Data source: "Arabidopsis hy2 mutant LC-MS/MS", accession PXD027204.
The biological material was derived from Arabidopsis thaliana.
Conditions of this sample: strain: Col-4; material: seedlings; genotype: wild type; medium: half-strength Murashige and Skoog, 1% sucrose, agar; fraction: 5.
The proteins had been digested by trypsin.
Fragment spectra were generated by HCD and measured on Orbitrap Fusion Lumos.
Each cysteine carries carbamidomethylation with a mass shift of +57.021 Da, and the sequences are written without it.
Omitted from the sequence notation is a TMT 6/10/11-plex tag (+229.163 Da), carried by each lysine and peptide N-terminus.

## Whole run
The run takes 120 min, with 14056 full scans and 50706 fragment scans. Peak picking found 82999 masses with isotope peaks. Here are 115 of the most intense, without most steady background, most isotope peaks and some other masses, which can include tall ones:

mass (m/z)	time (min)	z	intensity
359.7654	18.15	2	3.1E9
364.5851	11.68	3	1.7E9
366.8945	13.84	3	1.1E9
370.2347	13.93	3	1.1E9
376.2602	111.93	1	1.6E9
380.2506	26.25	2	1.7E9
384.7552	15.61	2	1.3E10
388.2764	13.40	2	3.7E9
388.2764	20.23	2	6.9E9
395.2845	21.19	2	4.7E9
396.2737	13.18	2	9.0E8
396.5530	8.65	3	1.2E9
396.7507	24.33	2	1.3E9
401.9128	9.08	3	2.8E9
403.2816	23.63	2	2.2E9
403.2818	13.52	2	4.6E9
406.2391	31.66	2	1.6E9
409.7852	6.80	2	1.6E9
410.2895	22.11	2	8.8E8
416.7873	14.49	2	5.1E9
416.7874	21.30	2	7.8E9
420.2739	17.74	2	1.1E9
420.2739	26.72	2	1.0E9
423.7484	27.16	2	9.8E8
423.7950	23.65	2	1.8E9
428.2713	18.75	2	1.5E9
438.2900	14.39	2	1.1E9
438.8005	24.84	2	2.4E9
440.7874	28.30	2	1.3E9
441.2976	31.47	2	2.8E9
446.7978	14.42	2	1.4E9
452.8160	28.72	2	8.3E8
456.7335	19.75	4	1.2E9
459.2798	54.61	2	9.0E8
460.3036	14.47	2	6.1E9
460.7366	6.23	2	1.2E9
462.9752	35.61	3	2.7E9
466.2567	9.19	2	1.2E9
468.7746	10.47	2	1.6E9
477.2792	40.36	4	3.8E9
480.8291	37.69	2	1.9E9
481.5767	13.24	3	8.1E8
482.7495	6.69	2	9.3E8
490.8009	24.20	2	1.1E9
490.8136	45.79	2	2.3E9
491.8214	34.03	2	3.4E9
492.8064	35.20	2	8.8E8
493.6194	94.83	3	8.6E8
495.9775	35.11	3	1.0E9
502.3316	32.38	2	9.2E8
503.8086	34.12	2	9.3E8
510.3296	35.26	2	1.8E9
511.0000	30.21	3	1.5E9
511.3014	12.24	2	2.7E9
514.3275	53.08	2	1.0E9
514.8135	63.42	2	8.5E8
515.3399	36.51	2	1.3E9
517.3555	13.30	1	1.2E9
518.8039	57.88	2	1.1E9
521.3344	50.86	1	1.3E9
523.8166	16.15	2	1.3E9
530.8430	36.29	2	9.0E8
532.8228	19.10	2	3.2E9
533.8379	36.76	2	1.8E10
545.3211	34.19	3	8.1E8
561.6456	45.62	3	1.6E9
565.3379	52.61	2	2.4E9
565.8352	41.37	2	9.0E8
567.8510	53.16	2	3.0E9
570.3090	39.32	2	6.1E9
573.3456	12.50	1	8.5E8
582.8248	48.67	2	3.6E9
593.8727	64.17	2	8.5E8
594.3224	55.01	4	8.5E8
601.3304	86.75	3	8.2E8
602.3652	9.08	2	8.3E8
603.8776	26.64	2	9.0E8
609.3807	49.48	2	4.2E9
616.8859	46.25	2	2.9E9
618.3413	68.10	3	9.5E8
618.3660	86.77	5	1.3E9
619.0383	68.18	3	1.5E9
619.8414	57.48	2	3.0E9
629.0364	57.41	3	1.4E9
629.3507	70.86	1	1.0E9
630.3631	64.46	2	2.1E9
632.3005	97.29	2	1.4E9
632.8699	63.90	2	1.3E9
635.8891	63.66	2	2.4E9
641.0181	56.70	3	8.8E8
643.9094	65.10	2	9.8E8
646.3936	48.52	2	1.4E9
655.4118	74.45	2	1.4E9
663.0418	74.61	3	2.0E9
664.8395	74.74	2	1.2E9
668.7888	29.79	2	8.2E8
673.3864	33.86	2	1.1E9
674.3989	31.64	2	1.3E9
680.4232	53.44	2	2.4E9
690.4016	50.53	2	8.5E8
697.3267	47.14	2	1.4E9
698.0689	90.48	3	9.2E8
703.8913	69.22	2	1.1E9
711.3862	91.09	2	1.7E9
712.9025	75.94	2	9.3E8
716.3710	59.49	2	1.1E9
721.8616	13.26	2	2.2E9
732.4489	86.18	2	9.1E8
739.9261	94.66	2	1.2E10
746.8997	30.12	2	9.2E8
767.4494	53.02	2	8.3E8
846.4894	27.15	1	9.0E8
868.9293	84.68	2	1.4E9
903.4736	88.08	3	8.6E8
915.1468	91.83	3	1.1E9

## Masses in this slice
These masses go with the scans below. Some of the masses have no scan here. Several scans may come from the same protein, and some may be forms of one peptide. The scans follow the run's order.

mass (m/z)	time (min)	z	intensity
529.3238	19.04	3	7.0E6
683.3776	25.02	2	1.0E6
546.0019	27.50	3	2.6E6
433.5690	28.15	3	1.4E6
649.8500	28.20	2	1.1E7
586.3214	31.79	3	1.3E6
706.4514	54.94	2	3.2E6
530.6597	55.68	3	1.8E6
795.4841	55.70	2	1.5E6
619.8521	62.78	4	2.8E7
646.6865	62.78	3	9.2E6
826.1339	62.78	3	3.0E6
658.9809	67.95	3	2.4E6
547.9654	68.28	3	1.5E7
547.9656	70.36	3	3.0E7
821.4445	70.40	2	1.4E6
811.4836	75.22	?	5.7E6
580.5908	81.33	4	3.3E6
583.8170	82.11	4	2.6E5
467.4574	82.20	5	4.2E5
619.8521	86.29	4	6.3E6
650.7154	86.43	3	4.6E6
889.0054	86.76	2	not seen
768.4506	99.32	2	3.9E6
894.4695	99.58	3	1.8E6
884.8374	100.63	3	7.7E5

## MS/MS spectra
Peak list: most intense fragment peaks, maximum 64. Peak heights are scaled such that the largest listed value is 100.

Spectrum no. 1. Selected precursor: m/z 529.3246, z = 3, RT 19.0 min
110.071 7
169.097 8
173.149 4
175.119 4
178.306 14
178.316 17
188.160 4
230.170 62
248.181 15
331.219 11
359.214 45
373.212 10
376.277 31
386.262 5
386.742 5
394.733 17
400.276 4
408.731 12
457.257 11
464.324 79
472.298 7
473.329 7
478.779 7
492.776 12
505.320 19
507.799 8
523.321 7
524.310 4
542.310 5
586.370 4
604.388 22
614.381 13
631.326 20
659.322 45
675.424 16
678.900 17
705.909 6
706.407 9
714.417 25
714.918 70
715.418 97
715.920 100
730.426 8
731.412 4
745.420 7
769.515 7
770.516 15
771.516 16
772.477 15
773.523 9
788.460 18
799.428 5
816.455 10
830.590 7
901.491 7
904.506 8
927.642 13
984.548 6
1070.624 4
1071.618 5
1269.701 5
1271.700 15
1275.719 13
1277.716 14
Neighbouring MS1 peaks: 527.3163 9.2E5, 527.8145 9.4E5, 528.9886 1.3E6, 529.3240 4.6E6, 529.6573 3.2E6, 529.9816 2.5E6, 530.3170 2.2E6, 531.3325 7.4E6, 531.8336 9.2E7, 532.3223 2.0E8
Ranking:
* EGGGEPPKK (prob. 40%)
* another sequence or form (prob. 60%)
Ions assigned: tag ion = 230.170 | a(1) = 331.219 | b(1) = 359.214 | y(1) = 376.277 | y(4)²⁺ = 464.324 | prec-H2O³⁺ = 523.321 | y(8)²⁺ = 614.381 | a(5) = 631.326 | b(5) = 659.322 | y(3) = 830.590 | y(4) = 927.642

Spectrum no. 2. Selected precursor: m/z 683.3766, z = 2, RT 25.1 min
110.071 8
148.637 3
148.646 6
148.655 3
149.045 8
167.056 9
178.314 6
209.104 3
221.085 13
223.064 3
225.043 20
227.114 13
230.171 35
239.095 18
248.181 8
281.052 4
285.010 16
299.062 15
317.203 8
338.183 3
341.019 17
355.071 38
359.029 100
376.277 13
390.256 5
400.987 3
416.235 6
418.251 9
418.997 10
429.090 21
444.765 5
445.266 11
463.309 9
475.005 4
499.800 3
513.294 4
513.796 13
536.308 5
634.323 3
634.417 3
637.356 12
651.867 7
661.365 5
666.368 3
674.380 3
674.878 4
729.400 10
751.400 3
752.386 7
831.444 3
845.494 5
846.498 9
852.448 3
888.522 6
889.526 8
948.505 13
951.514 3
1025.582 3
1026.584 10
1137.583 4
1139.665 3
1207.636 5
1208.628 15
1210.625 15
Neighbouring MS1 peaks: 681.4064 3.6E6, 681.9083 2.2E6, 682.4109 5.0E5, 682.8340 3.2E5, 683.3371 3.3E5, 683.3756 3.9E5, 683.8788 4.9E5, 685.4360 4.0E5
Ranking:
* STPVDTCK (prob. 90%)
Ions assigned: tag ion = 230.171 | b(1) = 317.203 | y(1) = 376.277 | a(2) = 390.256 | b(2) = 418.251 | y(2) = 536.308 | y(3) = 637.356 | b(5) = 729.400 | y(4) = 752.386 | y(6) = 948.505

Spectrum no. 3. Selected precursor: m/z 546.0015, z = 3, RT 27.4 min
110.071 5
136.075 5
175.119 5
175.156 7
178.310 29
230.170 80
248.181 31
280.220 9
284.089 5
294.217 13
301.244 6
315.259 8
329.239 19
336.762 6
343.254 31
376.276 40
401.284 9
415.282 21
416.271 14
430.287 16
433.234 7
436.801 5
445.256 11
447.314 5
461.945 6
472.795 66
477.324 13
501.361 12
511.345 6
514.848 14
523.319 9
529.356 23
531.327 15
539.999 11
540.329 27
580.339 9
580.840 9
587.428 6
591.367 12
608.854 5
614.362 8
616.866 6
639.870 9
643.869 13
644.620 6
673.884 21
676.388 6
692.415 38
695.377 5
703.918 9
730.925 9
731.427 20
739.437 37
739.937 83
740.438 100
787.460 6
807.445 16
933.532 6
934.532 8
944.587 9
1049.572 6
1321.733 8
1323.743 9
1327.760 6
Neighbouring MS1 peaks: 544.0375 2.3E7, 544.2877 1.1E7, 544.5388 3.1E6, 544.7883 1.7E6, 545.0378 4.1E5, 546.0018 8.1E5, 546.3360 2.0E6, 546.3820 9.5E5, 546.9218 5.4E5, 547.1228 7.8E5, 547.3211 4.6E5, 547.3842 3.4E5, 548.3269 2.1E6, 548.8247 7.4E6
Ranking:
* KLEDTNTK (prob. 99%)
Ions assigned: tag ion = 230.170 | b(1)²⁺ = 294.217 | y(1) = 376.276 | b(3)²⁺ = 415.282 | b(4)²⁺ = 472.795 | y(2) = 477.324 | b(5)²⁺ = 523.319 | prec-H2O³⁺ = 539.999 | prec-NH3³⁺ = 540.329 | b(6)²⁺ = 580.339 | b(6)²⁺+i = 580.840 | b(1) = 587.428 | y(3) = 591.367 | y(4) = 692.415 | y(5) = 807.445 | b(4) = 944.587 | y(7) = 1049.572

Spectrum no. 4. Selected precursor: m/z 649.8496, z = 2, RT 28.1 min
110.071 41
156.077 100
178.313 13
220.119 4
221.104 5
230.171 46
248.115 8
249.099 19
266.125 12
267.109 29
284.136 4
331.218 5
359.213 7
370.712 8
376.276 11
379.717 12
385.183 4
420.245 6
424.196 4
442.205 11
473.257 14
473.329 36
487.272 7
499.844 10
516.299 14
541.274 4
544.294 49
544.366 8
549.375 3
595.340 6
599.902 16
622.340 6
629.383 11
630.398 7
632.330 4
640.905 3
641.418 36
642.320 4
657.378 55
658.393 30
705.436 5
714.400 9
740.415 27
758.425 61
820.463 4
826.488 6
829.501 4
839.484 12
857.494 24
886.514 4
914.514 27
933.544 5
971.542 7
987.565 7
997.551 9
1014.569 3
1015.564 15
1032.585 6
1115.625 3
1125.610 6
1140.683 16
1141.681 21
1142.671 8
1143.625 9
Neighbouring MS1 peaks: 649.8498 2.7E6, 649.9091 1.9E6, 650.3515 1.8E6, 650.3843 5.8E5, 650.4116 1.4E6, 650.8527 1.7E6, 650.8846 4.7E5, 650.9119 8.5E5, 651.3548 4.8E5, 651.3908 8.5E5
Ranking:
* ENAITVGTQH (prob. 99%)
Ions assigned: immonium H = 110.071 | y(1) = 156.077 | tag ion = 230.171 | y(2)-H2O = 266.125 | y(2)-NH3 = 267.109 | y(2) = 284.136 | a(1) = 331.218 | b(1) = 359.213 | y(3) = 385.183 | y(4)-H2O = 424.196 | y(4) = 442.205 | b(2) = 473.257 | a(3) = 516.299 | y(5) = 541.274 | b(3) = 544.294 | a(4) = 629.383 | y(6) = 642.320 | b(4) = 657.378 | b(5)-H2O = 740.415 | b(5) = 758.425 | a(6) = 829.501 | b(6)-H2O = 839.484 | b(6) = 857.494 | b(7) = 914.514 | a(8) = 987.565 | b(8)-H2O = 997.551 | b(8) = 1015.564 | a(9) = 1115.625 | b(9)-H2O = 1125.610 | b(9) = 1143.625

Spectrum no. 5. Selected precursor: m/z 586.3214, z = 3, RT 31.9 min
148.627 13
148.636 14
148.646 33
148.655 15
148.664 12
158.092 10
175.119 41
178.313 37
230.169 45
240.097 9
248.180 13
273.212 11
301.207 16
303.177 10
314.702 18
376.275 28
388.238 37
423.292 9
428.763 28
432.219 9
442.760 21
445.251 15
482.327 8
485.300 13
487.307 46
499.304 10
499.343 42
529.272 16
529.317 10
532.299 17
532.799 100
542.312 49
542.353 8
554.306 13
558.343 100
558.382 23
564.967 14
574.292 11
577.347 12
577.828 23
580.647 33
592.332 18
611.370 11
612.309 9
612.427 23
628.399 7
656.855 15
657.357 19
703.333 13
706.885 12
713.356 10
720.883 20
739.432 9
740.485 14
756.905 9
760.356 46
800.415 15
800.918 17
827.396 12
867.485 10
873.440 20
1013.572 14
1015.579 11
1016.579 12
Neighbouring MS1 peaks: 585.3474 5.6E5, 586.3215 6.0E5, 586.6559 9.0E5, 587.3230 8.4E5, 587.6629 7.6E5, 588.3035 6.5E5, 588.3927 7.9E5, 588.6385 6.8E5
Ranking:
* RLEQQLGEEQAAR (prob. 99%)
Ions assigned: y(1)-NH3 = 158.092 | y(1) = 175.119 | tag ion = 230.169 | b(3)²⁺ = 314.702 | b(5)²⁺ = 442.760 | y(4) = 445.251 | b(2)-NH3 = 482.327 | b(6)²⁺ = 499.304 | y(5) = 574.292 | prec-NH3³⁺ = 580.647 | b(8)²⁺ = 592.332 | b(3)-NH3 = 611.370 | b(3) = 628.399 | b(9)²⁺ = 656.855 | b(9)²⁺+i = 657.357 | y(6) = 703.333 | b(10)²⁺ = 720.883 | b(4)-NH3 = 739.432 | y(7) = 760.356 | b(5)-NH3 = 867.485 | y(8) = 873.440

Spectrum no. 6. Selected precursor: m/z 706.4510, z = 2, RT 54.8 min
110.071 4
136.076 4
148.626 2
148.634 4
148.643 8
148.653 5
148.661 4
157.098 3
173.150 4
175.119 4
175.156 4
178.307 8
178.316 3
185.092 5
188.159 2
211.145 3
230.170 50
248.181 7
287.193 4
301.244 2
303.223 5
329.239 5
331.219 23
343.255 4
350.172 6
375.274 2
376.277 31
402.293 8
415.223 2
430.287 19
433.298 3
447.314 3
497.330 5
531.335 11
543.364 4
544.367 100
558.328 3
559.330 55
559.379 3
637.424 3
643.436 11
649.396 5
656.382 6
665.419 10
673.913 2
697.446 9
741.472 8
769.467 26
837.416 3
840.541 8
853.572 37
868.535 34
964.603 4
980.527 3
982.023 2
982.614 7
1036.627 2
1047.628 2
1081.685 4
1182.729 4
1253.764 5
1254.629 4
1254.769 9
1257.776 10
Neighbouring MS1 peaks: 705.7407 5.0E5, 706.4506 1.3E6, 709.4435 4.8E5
Ranking:
* TVEPLVPAK (prob. 99%)
Ions assigned: int PL = 211.145 | tag ion = 230.170 | a(1) = 303.223 | b(1) = 331.219 | y(1) = 376.277 | a(2) = 402.293 | b(2) = 430.287 | y(2) = 447.314 | a(3) = 531.335 | y(3) = 544.367 | b(3) = 559.330 | y(4) = 643.436 | b(4) = 656.382 | prec-H2O²⁺ = 697.446 | a(5) = 741.472 | b(5) = 769.467 | a(6) = 840.541 | y(6) = 853.572 | b(6) = 868.535 | y(7)-H2O = 964.603 | y(7) = 982.614 | b(8) = 1036.627 | y(8) = 1081.685

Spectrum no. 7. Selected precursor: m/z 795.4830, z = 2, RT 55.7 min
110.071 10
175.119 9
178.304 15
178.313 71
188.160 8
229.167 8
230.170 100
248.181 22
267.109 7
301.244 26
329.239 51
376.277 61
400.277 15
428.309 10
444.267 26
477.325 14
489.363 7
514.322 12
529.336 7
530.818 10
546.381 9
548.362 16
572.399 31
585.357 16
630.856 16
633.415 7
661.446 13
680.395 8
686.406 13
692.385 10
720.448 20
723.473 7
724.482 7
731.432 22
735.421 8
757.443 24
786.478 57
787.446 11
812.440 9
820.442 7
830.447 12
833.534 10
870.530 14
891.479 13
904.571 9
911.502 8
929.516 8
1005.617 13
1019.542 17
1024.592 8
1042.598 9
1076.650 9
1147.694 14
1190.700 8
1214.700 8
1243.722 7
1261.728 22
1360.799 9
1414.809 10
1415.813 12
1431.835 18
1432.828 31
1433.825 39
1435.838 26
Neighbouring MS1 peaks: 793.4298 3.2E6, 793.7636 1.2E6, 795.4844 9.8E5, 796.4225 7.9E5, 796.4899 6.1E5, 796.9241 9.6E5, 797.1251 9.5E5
Ranking:
* VANATAISSGIK (prob. 99%)
Ions assigned: tag ion = 230.170 | a(1) = 301.244 | b(1) = 329.239 | y(1) = 376.277 | b(2) = 400.277 | y(2) = 489.363 | b(3) = 514.322 | y(3) = 546.381 | b(4) = 585.357 | y(4) = 633.415 | b(5) = 686.406 | y(5) = 720.448 | b(6) = 757.443 | prec-H2O²⁺ = 786.478 | y(6) = 833.534 | b(7) = 870.530 | y(7) = 904.571 | y(8) = 1005.617 | y(9) = 1076.650 | y(10) = 1190.700 | b(11) = 1214.700 | y(11)-H2O = 1243.722 | y(11) = 1261.728
Likely interfering peptide: FSVEQAQPVK [z=2] - y(3) = 572.399 | b(4) = 692.385 | b(5) = 820.442 | b(6) = 891.479 | b(7) = 1019.542

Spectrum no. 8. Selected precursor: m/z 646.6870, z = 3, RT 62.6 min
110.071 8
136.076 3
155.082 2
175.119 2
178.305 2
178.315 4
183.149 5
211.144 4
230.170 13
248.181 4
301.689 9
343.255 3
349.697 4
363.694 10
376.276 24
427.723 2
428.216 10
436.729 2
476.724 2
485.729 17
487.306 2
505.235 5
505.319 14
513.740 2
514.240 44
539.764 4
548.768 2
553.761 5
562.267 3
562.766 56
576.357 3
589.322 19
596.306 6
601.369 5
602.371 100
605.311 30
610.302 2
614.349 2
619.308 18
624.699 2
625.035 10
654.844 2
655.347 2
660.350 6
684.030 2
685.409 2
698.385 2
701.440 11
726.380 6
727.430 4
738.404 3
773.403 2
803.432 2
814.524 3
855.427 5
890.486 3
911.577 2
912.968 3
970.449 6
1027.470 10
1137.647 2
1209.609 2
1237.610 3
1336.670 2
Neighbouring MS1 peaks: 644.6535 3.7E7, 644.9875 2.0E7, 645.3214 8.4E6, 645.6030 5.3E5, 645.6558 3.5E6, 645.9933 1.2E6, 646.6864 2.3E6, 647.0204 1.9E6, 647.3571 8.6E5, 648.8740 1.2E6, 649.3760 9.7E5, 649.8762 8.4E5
Ranking:
* LMDHEDGPLVPEK (prob. 99%)
Ions assigned: immonium H = 110.071 | int GP = 155.082 | int PL-CO = 183.149 | int PL = 211.144 | tag ion = 230.170 | y(3)²⁺ = 301.689 | b(1) = 343.255 | b(4)²⁺ = 363.694 | y(1) = 376.276 | b(5)²⁺ = 428.216 | b(6)-H2O²⁺ = 476.724 | b(6)²⁺ = 485.729 | y(2)-H2O = 487.306 | b(7)-H2O²⁺ = 505.235 | y(2) = 505.319 | b(7)²⁺ = 514.240 | b(8)-H2O²⁺ = 553.761 | b(8)²⁺ = 562.766 | b(3) = 589.322 | y(3) = 602.371 | b(9)-H2O²⁺ = 610.302 | b(9)²⁺ = 619.308 | a(4) = 698.385 | y(4) = 701.440 | b(4) = 726.380 | y(5) = 814.524 | b(5) = 855.427 | y(6) = 911.577 | b(6) = 970.449 | b(7) = 1027.470 | a(9) = 1209.609 | b(9) = 1237.610 | b(10) = 1336.670

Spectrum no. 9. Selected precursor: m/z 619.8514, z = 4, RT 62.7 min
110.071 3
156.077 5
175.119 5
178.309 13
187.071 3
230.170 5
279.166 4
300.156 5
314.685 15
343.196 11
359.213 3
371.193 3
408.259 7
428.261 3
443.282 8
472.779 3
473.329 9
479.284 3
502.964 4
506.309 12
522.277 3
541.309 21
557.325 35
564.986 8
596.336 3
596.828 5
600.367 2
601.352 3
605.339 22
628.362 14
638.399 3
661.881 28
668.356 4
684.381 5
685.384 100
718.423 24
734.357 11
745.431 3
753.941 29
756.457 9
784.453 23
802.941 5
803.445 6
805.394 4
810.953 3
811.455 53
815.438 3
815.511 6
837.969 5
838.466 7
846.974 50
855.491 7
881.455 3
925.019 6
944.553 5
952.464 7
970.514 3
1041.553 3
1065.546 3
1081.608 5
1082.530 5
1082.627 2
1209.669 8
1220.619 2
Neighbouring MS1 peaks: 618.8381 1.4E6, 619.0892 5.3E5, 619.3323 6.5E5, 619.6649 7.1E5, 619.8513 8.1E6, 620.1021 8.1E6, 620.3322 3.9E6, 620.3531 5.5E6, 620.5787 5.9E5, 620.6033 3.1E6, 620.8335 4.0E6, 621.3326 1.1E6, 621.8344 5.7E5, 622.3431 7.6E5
Ranking:
* VNNAGVAN[Deamidated]ALIQHEWRPK (prob. 99%)
Ions assigned: immonium H = 110.071 | int AN[Deamidated] = 187.071 | tag ion = 230.170 | int N[Deamidated]AL = 300.156 | int AN[Deamidated]AL = 371.193 | y(4)²⁺ = 408.259 | b(2) = 443.282 | y(5)²⁺ = 472.779 | y(2) = 473.329 | y(9)³⁺ = 479.284 | y(10)³⁺ = 502.964 | y(6)²⁺ = 541.309 | b(3) = 557.325 | y(12)³⁺ = 564.986 | y(7)-H2O²⁺ = 596.336 | y(7)-NH3²⁺ = 596.828 | a(4) = 600.367 | y(7)²⁺ = 605.339 | b(4) = 628.362 | y(8)²⁺ = 661.881 | b(5)-NH3 = 668.356 | b(5) = 685.384 | y(9)²⁺ = 718.423 | y(10)-NH3²⁺ = 745.431 | y(10)²⁺ = 753.941 | a(6) = 756.457 | b(6) = 784.453 | y(11)-NH3²⁺ = 802.941 | y(11)-NH3²⁺+i = 803.445 | y(11)²⁺ = 811.455 | y(4) = 815.511 | y(12)-H2O²⁺ = 837.969 | b(7)-NH3 = 838.466 | y(12)²⁺ = 846.974 | b(7) = 855.491 | y(14)²⁺ = 925.019 | y(5) = 944.553 | b(8) = 970.514 | b(9) = 1041.553 | y(6) = 1081.608 | y(7) = 1209.669

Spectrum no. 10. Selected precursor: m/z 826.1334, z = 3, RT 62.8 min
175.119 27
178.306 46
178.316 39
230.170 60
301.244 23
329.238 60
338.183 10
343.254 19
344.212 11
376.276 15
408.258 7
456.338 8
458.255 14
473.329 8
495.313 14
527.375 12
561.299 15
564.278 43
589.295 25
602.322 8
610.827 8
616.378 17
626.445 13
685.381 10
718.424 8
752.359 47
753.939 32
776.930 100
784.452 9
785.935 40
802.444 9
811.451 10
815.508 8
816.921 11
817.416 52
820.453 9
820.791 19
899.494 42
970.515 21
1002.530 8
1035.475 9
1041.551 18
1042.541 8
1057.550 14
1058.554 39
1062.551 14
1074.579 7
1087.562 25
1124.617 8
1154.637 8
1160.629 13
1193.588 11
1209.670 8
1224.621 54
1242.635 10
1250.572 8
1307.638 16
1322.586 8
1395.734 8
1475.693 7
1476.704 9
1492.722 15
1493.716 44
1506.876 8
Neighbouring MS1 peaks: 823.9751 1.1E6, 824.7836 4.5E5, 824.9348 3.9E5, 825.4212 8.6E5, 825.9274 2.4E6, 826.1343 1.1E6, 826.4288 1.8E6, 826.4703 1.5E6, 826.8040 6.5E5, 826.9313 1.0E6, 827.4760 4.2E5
Same neutral mass as scan 9, in a different charge state and at about the same time. The peaks in common include scan 9's b(9), y(2), y(4), y(4)²⁺, y(7), y(9)²⁺, y(10)²⁺ and y(11)²⁺.
Ranking:
* VNNAGVAN[Deamidated]ALIQHEWRPK (prob. 99%)
Ions assigned: tag ion = 230.170 | a(1) = 301.244 | b(1) = 329.238 | y(1) = 376.276 | y(4)²⁺ = 408.258 | y(2) = 473.329 | b(5) = 685.381 | y(9)²⁺ = 718.424 | y(10)²⁺ = 753.939 | b(6) = 784.452 | y(11)-H2O²⁺ = 802.444 | y(11)²⁺ = 811.451 | y(4) = 815.508 | prec-NH3³⁺ = 820.453 | prec-NH3³⁺+i = 820.791 | b(8) = 970.515 | b(16)²⁺ = 1002.530 | b(9) = 1041.551 | b(17)-NH3²⁺ = 1042.541 | y(17)²⁺ = 1074.579 | b(10) = 1154.637 | y(7) = 1209.670 | y(10) = 1506.876

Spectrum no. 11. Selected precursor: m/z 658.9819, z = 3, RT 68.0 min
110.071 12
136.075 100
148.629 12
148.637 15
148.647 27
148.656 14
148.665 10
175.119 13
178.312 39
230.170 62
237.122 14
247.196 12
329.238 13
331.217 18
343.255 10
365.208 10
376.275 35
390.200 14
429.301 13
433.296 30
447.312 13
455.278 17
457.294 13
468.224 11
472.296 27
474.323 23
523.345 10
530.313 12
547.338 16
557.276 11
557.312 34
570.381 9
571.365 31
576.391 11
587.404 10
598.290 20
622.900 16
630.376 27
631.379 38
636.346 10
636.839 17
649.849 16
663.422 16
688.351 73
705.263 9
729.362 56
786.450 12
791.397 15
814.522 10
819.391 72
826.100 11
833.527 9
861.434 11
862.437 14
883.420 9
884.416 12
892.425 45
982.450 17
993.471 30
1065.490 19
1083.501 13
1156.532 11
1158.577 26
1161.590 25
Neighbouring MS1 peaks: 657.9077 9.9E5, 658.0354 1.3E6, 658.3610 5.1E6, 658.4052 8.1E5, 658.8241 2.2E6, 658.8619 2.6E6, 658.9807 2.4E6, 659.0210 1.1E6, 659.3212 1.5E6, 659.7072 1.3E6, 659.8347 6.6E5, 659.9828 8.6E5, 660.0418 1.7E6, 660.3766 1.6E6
Ranking:
* TPEMMYTYATSAHSR (prob. 99%)
Ions assigned: immonium H = 110.071 | immonium Y = 136.075 | y(1) = 175.119 | tag ion = 230.170 | b(1) = 331.217 | y(5) = 557.276 | b(3) = 557.312 | b(4) = 688.351 | y(7) = 729.362 | a(5) = 791.397 | b(5) = 819.391 | y(8) = 892.425 | b(6) = 982.450 | y(9) = 993.471 | b(7)-H2O = 1065.490 | b(7) = 1083.501 | y(10) = 1156.532

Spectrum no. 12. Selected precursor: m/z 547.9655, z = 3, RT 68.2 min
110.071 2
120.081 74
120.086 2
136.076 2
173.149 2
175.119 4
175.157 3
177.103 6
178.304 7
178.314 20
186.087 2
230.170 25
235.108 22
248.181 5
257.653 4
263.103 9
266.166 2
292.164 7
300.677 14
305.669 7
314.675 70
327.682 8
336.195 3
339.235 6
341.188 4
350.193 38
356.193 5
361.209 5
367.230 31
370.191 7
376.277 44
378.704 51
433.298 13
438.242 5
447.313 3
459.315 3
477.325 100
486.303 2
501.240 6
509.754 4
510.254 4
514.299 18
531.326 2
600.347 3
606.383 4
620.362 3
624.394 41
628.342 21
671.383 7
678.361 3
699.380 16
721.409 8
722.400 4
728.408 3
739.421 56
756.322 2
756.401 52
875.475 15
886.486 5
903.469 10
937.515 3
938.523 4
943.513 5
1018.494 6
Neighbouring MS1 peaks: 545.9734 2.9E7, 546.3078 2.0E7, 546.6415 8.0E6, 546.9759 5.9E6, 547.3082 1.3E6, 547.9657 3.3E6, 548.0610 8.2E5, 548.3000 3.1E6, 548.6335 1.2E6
Ranking:
* HFNAGFN[Deamidated]FTK (prob. 99%)
Ions assigned: immonium H = 110.071 | immonium F = 120.081 | int NA = 186.087 | tag ion = 230.170 | int FN[Deamidated]-CO = 235.108 | b(2)²⁺ = 257.653 | int FN[Deamidated] = 263.103 | b(3)-H2O²⁺ = 305.669 | b(3)²⁺ = 314.675 | a(1) = 339.235 | b(4)-H2O²⁺ = 341.188 | b(4)²⁺ = 350.193 | y(4)-H2O²⁺ = 361.209 | b(1) = 367.230 | b(5)-NH3²⁺ = 370.191 | y(1) = 376.277 | b(5)²⁺ = 378.704 | y(2)-H2O = 459.315 | y(2) = 477.325 | a(2) = 486.303 | b(7)-NH3²⁺ = 501.240 | b(7)²⁺ = 509.754 | b(7)²⁺+i = 510.254 | b(2) = 514.299 | a(3) = 600.347 | y(3)-H2O = 606.383 | y(3) = 624.394 | b(3) = 628.342 | a(4) = 671.383 | b(4) = 699.380 | y(4)-H2O = 721.409 | y(4)-NH3 = 722.400 | a(5) = 728.408 | y(4) = 739.421 | b(5) = 756.401 | a(6) = 875.475 | y(5) = 886.486 | b(6) = 903.469 | y(6) = 943.513 | b(7) = 1018.494

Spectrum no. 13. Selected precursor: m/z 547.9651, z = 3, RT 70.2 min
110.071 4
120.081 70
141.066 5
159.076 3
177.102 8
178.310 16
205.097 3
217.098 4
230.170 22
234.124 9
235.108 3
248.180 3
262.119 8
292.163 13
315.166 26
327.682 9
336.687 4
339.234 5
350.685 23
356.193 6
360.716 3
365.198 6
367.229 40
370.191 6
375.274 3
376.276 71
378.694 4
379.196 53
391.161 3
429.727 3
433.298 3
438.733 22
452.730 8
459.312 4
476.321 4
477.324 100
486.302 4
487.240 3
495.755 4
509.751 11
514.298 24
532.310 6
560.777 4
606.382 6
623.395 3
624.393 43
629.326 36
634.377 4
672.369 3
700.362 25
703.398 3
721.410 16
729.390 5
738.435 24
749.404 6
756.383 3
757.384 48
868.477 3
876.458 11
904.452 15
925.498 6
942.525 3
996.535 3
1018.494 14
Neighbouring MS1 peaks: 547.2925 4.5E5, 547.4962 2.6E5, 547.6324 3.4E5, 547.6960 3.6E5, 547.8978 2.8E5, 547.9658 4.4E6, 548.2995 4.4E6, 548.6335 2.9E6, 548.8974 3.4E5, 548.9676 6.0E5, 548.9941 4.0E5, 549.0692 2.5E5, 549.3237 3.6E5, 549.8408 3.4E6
The same precursor as scan 12, but 2 min later. A modification may sit on another residue here, which would move the fragments between the two sites. Shared peaks include that scan's b(1), b(2), b(7), b(7)²⁺, y(1), y(2) and y(3).
Ranking:
* HFN[Deamidated]AGFNFTK (prob. 99%)
Ions assigned: immonium H = 110.071 | immonium F = 120.081 | int GF-CO = 177.102 | int GF = 205.097 | tag ion = 230.170 | int FN-CO = 234.124 | int FN = 262.119 | b(3)²⁺ = 315.166 | a(1) = 339.234 | b(4)²⁺ = 350.685 | y(4)-H2O²⁺ = 360.716 | b(1) = 367.229 | b(5)-H2O²⁺ = 370.191 | y(1) = 376.276 | b(5)²⁺ = 379.196 | int FN[Deamidated]AG = 391.161 | b(6)²⁺ = 452.730 | y(2)-H2O = 459.312 | y(2) = 477.324 | a(2) = 486.302 | b(7)²⁺ = 509.751 | b(2) = 514.298 | y(3)-H2O = 606.382 | y(3) = 624.393 | b(3) = 629.326 | a(4) = 672.369 | b(4) = 700.362 | y(4)-NH3 = 721.410 | a(5) = 729.390 | y(4) = 738.435 | b(5) = 757.384 | y(5)-NH3 = 868.477 | a(6) = 876.458 | b(6) = 904.452 | y(6)-NH3 = 925.498 | y(6) = 942.525 | y(7)-NH3 = 996.535 | b(7) = 1018.494

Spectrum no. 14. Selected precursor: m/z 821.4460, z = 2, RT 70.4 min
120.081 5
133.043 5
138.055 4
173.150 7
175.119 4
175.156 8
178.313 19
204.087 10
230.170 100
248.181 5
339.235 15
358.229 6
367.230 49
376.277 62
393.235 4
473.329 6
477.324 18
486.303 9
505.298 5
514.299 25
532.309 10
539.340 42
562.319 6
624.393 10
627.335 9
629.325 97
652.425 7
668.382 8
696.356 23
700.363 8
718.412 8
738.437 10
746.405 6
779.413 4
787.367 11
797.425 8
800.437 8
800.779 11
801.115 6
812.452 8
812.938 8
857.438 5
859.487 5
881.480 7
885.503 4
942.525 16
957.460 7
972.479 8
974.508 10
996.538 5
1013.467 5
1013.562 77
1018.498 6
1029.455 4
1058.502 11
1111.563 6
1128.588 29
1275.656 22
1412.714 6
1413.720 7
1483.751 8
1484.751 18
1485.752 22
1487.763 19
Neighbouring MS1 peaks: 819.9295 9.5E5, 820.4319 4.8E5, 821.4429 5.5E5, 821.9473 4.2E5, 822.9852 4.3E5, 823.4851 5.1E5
Same neutral mass as scan 12, in a different charge state, but 2 min later. A modification may sit on another residue here, which would move the fragments between the two sites. The peaks in common include scan 12's b(1), b(2), b(7), y(1), y(2) and y(3).
Ranking:
* HFN[Deamidated]AGFNFTK (prob. 99%)
Ions assigned: immonium F = 120.081 | tag ion = 230.170 | a(1) = 339.235 | b(1) = 367.230 | y(1) = 376.277 | y(2) = 477.324 | a(2) = 486.303 | b(2) = 514.299 | y(3) = 624.393 | b(3) = 629.325 | b(4) = 700.363 | y(4) = 738.437 | prec-NH3²⁺ = 812.938 | y(5) = 885.503 | y(6) = 942.525 | y(7)-NH3 = 996.538 | y(7) = 1013.562 | b(7) = 1018.498 | y(8)-NH3 = 1111.563 | y(8) = 1128.588 | y(9) = 1275.656

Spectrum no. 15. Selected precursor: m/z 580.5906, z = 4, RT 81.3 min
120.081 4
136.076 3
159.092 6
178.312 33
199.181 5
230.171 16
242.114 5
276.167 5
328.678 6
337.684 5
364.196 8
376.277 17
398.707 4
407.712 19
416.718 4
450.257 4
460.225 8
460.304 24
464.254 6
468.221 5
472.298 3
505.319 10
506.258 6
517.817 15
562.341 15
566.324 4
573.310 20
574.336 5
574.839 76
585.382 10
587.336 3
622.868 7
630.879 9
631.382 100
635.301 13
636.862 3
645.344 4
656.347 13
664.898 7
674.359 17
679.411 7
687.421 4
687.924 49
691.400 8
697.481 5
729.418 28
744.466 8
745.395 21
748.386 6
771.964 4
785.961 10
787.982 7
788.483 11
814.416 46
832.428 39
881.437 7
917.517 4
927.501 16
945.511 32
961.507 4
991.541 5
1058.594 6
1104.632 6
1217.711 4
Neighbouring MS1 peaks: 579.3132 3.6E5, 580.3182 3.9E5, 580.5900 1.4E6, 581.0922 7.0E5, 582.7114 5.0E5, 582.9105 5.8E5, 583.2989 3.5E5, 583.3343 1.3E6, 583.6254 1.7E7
Ranking:
* DDLTASLILNDKGEK (prob. 99%)
Ions assigned: tag ion = 230.171 | y(1) = 376.277 | b(2) = 460.225 | y(4)²⁺ = 460.304 | y(2) = 505.319 | y(5)²⁺ = 517.817 | y(3) = 562.341 | y(6)-NH3²⁺ = 566.324 | b(3) = 573.310 | y(6)²⁺ = 574.839 | int NDK = 587.336 | y(7)-NH3²⁺ = 622.868 | y(7)²⁺ = 631.382 | b(4)-H2O = 656.347 | b(4) = 674.359 | y(8)-NH3²⁺ = 679.411 | y(8)²⁺ = 687.924 | y(9)²⁺ = 744.466 | b(5) = 745.395 | y(10)²⁺ = 787.982 | y(10)²⁺+i = 788.483 | b(6)-H2O = 814.416 | b(6) = 832.428 | a(7) = 917.517 | b(7)-H2O = 927.501 | b(7) = 945.511 | b(8) = 1058.594
Likely interfering peptide: ELLVGKDDELLETETR [z=4] - y(2) = 276.167 | b(2) = 472.298 | y(4) = 506.258 | b(3) = 585.382 | y(5) = 635.301 | y(6) = 748.386

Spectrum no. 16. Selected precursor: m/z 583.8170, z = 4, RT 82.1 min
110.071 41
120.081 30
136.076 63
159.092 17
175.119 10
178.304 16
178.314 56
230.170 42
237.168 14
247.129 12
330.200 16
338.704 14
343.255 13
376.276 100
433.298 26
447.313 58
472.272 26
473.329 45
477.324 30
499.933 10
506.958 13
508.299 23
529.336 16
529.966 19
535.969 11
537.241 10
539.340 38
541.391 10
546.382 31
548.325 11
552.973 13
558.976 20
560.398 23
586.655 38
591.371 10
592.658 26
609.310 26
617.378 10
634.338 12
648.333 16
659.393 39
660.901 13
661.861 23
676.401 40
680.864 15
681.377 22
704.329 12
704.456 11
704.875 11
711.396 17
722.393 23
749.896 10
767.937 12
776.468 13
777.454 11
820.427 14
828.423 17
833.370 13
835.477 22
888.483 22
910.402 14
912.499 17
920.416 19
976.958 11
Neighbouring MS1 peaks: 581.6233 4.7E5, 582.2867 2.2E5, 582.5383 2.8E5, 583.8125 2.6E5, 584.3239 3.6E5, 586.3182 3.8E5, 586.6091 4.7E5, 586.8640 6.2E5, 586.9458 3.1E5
Ranking:
* TYDLLHADHLFTHYK (prob. 99%)
Ions assigned: immonium H = 110.071 | immonium F = 120.081 | immonium Y = 136.076 | tag ion = 230.170 | y(3)²⁺ = 338.704 | y(1) = 376.276 | y(10)³⁺ = 499.933 | y(2) = 539.340 | b(3) = 609.310 | b(9)²⁺ = 648.333 | y(3) = 676.401 | y(9)²⁺ = 680.864 | b(10)²⁺ = 704.875 | b(4) = 722.393 | y(4) = 777.454 | b(5) = 835.477

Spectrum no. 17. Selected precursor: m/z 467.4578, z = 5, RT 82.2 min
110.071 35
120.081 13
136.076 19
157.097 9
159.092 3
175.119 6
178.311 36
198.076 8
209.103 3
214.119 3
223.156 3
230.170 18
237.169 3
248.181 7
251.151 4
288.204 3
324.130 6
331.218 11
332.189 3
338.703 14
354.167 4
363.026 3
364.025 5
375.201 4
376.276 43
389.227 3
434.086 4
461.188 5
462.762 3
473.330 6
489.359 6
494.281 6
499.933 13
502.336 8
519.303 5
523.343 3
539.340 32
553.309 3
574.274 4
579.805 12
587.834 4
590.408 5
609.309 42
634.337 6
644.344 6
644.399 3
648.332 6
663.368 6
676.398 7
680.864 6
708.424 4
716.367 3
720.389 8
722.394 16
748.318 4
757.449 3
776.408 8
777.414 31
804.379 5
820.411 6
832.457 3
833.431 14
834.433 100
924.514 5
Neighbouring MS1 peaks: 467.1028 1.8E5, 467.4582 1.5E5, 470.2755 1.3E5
Ranking:
* TYDLLHADHLFTHYK as its M+1 isotope (prob. 99%)
Ions assigned: immonium H = 110.071 | immonium F = 120.081 | immonium Y = 136.076 | int HA = 209.103 | int LH-CO = 223.156 | tag ion = 230.170 | int LH = 251.151 | int HAD = 324.130 | b(1) = 331.218 | y(3)²⁺ = 338.703 | y(1) = 376.276 | y(4)²⁺ = 389.227 | int HADH = 461.188 | y(5)²⁺ = 462.762 | b(2) = 494.281 | y(10)³⁺ = 499.933 | y(6)²⁺ = 519.303 | y(2) = 539.340 | b(8)²⁺ = 579.805 | y(7)²⁺ = 587.834 | b(3) = 609.309 | b(9)²⁺ = 648.332 | y(3) = 676.398 | y(9)²⁺ = 680.864 | b(4) = 722.394 | y(5) = 924.514

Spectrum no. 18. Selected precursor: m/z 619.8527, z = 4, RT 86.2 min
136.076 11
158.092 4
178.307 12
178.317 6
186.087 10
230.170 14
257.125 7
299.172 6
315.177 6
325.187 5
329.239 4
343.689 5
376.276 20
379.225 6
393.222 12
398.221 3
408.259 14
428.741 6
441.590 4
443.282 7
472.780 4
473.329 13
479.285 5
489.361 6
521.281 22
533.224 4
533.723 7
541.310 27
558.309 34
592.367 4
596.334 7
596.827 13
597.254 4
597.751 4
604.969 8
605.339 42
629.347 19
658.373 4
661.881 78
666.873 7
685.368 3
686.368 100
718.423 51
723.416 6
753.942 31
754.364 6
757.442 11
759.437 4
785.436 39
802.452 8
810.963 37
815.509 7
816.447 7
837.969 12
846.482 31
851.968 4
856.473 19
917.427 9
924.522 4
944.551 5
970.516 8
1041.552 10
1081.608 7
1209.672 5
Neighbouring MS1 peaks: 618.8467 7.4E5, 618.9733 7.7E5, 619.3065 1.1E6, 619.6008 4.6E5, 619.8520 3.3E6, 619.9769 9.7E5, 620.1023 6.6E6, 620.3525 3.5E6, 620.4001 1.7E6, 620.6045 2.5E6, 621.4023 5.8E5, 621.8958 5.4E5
The same neutral mass as scan 10, at another charge, but 23 min later. A modification may sit on another residue here, which would move the fragments between the two sites. Shared peaks include that scan's b(9), y(1), y(2), y(4), y(4)²⁺, y(7), y(9)²⁺ and y(10)²⁺.
Ranking:
* VNN[Deamidated]AGVANALIQHEWRPK (prob. 95%)
Ions assigned: int AN-CO = 158.092 | int AN = 186.087 | tag ion = 230.170 | int ANA = 257.125 | int NAL = 299.172 | b(1) = 329.239 | y(1) = 376.276 | y(4)²⁺ = 408.259 | y(8)³⁺ = 441.590 | b(2) = 443.282 | y(5)²⁺ = 472.780 | y(2) = 473.329 | y(9)³⁺ = 479.285 | y(6)²⁺ = 541.310 | b(3) = 558.309 | y(7)-H2O²⁺ = 596.334 | y(7)-NH3²⁺ = 596.827 | y(7)²⁺ = 605.339 | b(4) = 629.347 | a(5) = 658.373 | y(8)²⁺ = 661.881 | b(5) = 686.368 | y(9)²⁺ = 718.423 | y(10)²⁺ = 753.942 | a(6) = 757.442 | b(6) = 785.436 | y(11)-NH3²⁺ = 802.452 | y(11)²⁺ = 810.963 | y(4) = 815.509 | y(12)-NH3²⁺ = 837.969 | y(12)²⁺ = 846.482 | b(7) = 856.473 | y(14)²⁺ = 924.522 | y(5) = 944.551 | b(8) = 970.516 | b(9) = 1041.552 | y(6) = 1081.608 | y(7) = 1209.672

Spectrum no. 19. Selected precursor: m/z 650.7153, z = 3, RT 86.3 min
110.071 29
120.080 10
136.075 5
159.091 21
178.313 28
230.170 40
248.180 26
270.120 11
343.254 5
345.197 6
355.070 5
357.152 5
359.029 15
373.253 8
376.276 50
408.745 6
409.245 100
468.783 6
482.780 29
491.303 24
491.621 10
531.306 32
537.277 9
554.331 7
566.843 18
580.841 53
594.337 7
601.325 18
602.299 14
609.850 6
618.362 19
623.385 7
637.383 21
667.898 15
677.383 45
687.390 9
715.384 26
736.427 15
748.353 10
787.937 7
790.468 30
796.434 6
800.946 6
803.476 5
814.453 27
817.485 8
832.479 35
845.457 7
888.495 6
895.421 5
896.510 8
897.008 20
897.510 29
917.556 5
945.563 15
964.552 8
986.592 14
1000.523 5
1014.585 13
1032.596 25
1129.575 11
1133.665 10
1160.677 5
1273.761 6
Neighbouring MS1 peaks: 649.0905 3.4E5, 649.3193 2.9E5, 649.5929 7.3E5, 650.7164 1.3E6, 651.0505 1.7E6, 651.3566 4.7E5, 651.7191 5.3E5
Ranking:
* DKDFPVIWDK (prob. 99%)
Ions assigned: immonium F = 120.080 | immonium W = 159.091 | tag ion = 230.170 | b(1) = 345.197 | y(1) = 376.276 | b(3)²⁺ = 409.245 | b(4)²⁺ = 482.780 | y(2) = 491.303 | b(5)²⁺ = 531.306 | b(6)²⁺ = 580.841 | b(7)²⁺ = 637.383 | y(3) = 677.383 | b(9)²⁺ = 787.937 | y(4) = 790.468 | y(9)²⁺ = 803.476 | b(3) = 817.485 | b(4) = 964.552 | y(6) = 986.592 | y(7) = 1133.665 | b(6) = 1160.677 | b(7) = 1273.761

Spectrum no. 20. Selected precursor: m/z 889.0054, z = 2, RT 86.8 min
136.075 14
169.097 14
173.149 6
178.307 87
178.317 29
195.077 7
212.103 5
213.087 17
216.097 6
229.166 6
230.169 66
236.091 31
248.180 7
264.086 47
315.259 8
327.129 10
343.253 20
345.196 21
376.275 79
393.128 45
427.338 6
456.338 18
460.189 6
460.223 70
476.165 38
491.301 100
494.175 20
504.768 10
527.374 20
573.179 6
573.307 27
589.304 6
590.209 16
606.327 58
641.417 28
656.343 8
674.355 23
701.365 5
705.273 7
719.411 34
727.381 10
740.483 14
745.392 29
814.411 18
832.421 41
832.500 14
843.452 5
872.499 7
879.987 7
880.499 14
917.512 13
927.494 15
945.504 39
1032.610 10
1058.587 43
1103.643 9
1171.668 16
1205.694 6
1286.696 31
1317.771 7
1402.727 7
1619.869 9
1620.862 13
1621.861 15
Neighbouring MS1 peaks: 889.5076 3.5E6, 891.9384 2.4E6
Compared with scan 15, the neutral mass is about 542.34 Da lighter. Shared peaks include that scan's b(2), b(3), b(4), b(5), b(6), b(7), b(8) and y(1).
Ranking:
* DDLTASLILN[Deamidated]DK (prob. 99%)
Ions assigned: tag ion = 230.169 | b(1) = 345.196 | y(1) = 376.275 | b(2) = 460.223 | y(2) = 491.301 | b(3) = 573.307 | y(3)-NH3 = 589.304 | y(3) = 606.327 | b(4)-H2O = 656.343 | b(4) = 674.355 | y(4) = 719.411 | b(5)-H2O = 727.381 | b(5) = 745.392 | b(6)-H2O = 814.411 | b(6) = 832.421 | y(5) = 832.500 | prec-H2O²⁺ = 879.987 | a(7) = 917.512 | b(7)-H2O = 927.494 | b(7) = 945.504 | y(7) = 1032.610 | b(8) = 1058.587 | y(8) = 1103.643 | b(9) = 1171.668 | b(10) = 1286.696 | y(10) = 1317.771

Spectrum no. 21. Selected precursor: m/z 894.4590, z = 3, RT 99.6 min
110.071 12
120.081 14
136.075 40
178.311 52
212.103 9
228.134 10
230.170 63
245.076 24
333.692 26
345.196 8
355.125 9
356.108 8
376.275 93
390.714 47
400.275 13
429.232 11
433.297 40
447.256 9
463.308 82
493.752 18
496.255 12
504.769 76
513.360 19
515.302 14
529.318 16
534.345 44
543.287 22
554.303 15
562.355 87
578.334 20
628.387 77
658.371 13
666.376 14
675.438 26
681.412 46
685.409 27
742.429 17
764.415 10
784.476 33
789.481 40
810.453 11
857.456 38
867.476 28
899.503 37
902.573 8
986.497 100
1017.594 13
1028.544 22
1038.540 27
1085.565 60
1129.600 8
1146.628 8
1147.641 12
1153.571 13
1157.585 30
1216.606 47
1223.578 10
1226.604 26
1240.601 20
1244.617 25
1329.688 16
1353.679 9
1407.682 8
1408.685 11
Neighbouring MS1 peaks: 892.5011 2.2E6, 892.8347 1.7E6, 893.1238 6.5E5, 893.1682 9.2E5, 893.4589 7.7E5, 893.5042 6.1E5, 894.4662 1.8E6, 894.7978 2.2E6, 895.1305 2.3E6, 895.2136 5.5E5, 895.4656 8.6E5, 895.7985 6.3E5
Ranking:
* GLIN[Deamidated]GVDEESYQEDINLWK (prob. 90%)
Ions assigned: immonium Y = 136.075 | tag ion = 230.170 | y(1) = 376.275 | b(2) = 400.275 | b(3) = 513.360 | y(2) = 562.355 | b(4) = 628.387 | y(3) = 675.438 | b(5) = 685.409 | b(6) = 784.476 | y(4) = 789.481 | b(7) = 899.503 | y(5) = 902.573 | y(6) = 1017.594 | b(8) = 1028.544 | y(7)-NH3 = 1129.600 | y(7) = 1146.628 | y(7)+i = 1147.641 | b(9) = 1157.585 | b(10)-H2O = 1226.604 | b(10) = 1244.617 | b(11) = 1407.682 | b(11)+i = 1408.685

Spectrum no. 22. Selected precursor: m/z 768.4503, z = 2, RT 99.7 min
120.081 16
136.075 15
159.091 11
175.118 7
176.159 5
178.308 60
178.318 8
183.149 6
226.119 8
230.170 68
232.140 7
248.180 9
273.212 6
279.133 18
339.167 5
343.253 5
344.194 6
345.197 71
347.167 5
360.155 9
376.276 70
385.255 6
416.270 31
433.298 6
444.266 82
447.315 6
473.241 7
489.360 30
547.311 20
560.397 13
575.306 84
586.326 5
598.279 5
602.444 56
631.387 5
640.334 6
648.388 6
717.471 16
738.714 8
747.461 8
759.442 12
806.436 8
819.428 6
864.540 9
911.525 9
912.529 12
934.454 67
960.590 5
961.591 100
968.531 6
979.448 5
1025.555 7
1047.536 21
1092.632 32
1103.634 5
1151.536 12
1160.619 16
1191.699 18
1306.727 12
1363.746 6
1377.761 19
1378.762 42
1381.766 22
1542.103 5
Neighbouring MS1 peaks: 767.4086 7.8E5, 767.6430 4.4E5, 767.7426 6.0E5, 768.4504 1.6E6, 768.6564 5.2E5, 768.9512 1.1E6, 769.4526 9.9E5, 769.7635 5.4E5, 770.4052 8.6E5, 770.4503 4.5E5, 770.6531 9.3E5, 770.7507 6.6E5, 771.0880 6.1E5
Ranking:
* DVMPFDLLK (prob. 99%)
Ions assigned: immonium F = 120.081 | tag ion = 230.170 | b(1) = 345.197 | int PFD = 360.155 | y(1) = 376.276 | a(2) = 416.270 | b(2) = 444.266 | int PFDL = 473.241 | y(2) = 489.360 | a(3) = 547.311 | b(3) = 575.306 | int PFDLL = 586.326 | y(3) = 602.444 | y(4) = 717.471 | prec-H2O²⁺ = 759.442 | b(5) = 819.428 | y(5) = 864.540 | b(6) = 934.454 | y(6) = 961.591 | b(7) = 1047.536 | y(7) = 1092.632 | b(8) = 1160.619 | y(8) = 1191.699

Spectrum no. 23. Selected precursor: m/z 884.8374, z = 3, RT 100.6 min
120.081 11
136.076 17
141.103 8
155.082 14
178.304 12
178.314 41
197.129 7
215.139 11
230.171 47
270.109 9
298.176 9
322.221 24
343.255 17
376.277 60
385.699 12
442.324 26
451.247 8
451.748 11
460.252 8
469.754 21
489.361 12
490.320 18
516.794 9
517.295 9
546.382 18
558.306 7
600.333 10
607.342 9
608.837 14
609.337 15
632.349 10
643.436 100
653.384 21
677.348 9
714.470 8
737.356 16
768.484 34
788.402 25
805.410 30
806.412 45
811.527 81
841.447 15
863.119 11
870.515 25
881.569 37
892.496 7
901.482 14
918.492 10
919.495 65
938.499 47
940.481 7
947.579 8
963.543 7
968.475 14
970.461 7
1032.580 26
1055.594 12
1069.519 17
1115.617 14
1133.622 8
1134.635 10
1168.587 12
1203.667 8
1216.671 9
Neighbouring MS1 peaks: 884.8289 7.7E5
Ranking:
* VSTDSSLLTTLTFDEPAPGLK as its M+2 isotope (prob. 90%)
Ions assigned: immonium F = 120.081 | int PG = 155.082 | int LT-H2O = 197.129 | int LT = 215.139 | tag ion = 230.171 | y(4)²⁺ = 322.221 | y(1) = 376.277 | y(2) = 489.361 | y(3) = 546.382 | b(4) = 632.349 | y(4) = 643.436 | y(5) = 714.470 | b(6)-H2O = 788.402 | b(6) = 806.412 | y(6) = 811.527 | b(7)-H2O = 901.482 | b(7) = 919.495 | b(8) = 1032.580 | y(8) = 1055.594 | b(9)-H2O = 1115.617 | b(9) = 1133.622 | b(9)+i = 1134.635 | b(10)-H2O = 1216.671

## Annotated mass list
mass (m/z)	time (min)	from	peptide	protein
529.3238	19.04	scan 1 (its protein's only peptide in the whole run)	EGGGEPPKK (only a guess)	HIPP39, if the peptide is right (rests on one peptide)
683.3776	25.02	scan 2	STPVDTCK	At4g18030
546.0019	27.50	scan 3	KLEDTNTK	Uncharacterized protein (F4J152)
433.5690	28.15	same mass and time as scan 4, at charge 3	ENAITVGTQH	VDAC3
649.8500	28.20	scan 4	ENAITVGTQH	VDAC3
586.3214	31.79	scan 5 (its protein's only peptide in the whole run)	RLEQQLGEEQAAR	IAN9 (rests on one peptide)
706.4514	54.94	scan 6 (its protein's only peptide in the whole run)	TVEPLVPAK	HIPP05 (rests on one peptide)
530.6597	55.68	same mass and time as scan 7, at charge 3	VANATAISSGIK	Uncharacterized protein (F4J152)
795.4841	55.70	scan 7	VANATAISSGIK	Uncharacterized protein (F4J152)
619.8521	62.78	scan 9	VNNAGVAN[Deamidated]ALIQHEWRPK	VDAC3
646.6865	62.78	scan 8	LMDHEDGPLVPEK	At4g18030
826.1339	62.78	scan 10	VNNAGVAN[Deamidated]ALIQHEWRPK	VDAC3
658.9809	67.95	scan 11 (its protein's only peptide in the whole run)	TPEMMYTYATSAHSR	phosphoribosylaminoimidazole carboxylase (O80937) (rests on one peptide)
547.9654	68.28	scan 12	HFNAGFN[Deamidated]FTK	VDAC3
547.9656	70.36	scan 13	HFN[Deamidated]AGFNFTK	VDAC3
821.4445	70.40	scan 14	HFN[Deamidated]AGFNFTK	VDAC3
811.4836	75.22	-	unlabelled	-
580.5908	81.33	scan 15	DDLTASLILNDKGEK	VDAC3
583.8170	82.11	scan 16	TYDLLHADHLFTHYK	At5g04060
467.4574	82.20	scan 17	TYDLLHADHLFTHYK as its M+1 isotope	At5g04060
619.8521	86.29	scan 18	VNN[Deamidated]AGVANALIQHEWRPK	VDAC3
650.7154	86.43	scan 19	DKDFPVIWDK	At5g04060
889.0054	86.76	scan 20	DDLTASLILN[Deamidated]DK	VDAC3
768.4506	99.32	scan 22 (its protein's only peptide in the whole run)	DVMPFDLLK	LUT2 (rests on one peptide)
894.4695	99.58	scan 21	GLIN[Deamidated]GVDEESYQEDINLWK	At4g18030
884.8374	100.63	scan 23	VSTDSSLLTTLTFDEPAPGLK as its M+2 isotope	VDAC3

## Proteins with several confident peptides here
- Scans 2, 8 and 21: 3 peptides of Probable methyltransferase PMT14 (At4g18030, Q94EJ6). These scans cover residues 367-374, 424-442 and 582-594 of its 621 residues.
- Scans 3 and 7: 2 peptides of Uncharacterized protein (At3g03560, F4J152). These scans cover residues 24-31 and 146-157 of its 521 residues.
- Scans 4, 9, 10, 12, 13, 14, 15, 18, 20 and 23: 6 peptides of Mitochondrial outer membrane protein porin 3 (VDAC3, Q9SMX3). These scans cover residues 71-91, 157-181, 208-217 and 229-246 of its 274 residues.
- Scans 16, 17 and 19: 2 peptides of Probable methyltransferase PMT7 (At5g04060, Q9LZA4). These scans cover residues 322-331 and 512-526 of its 600 residues.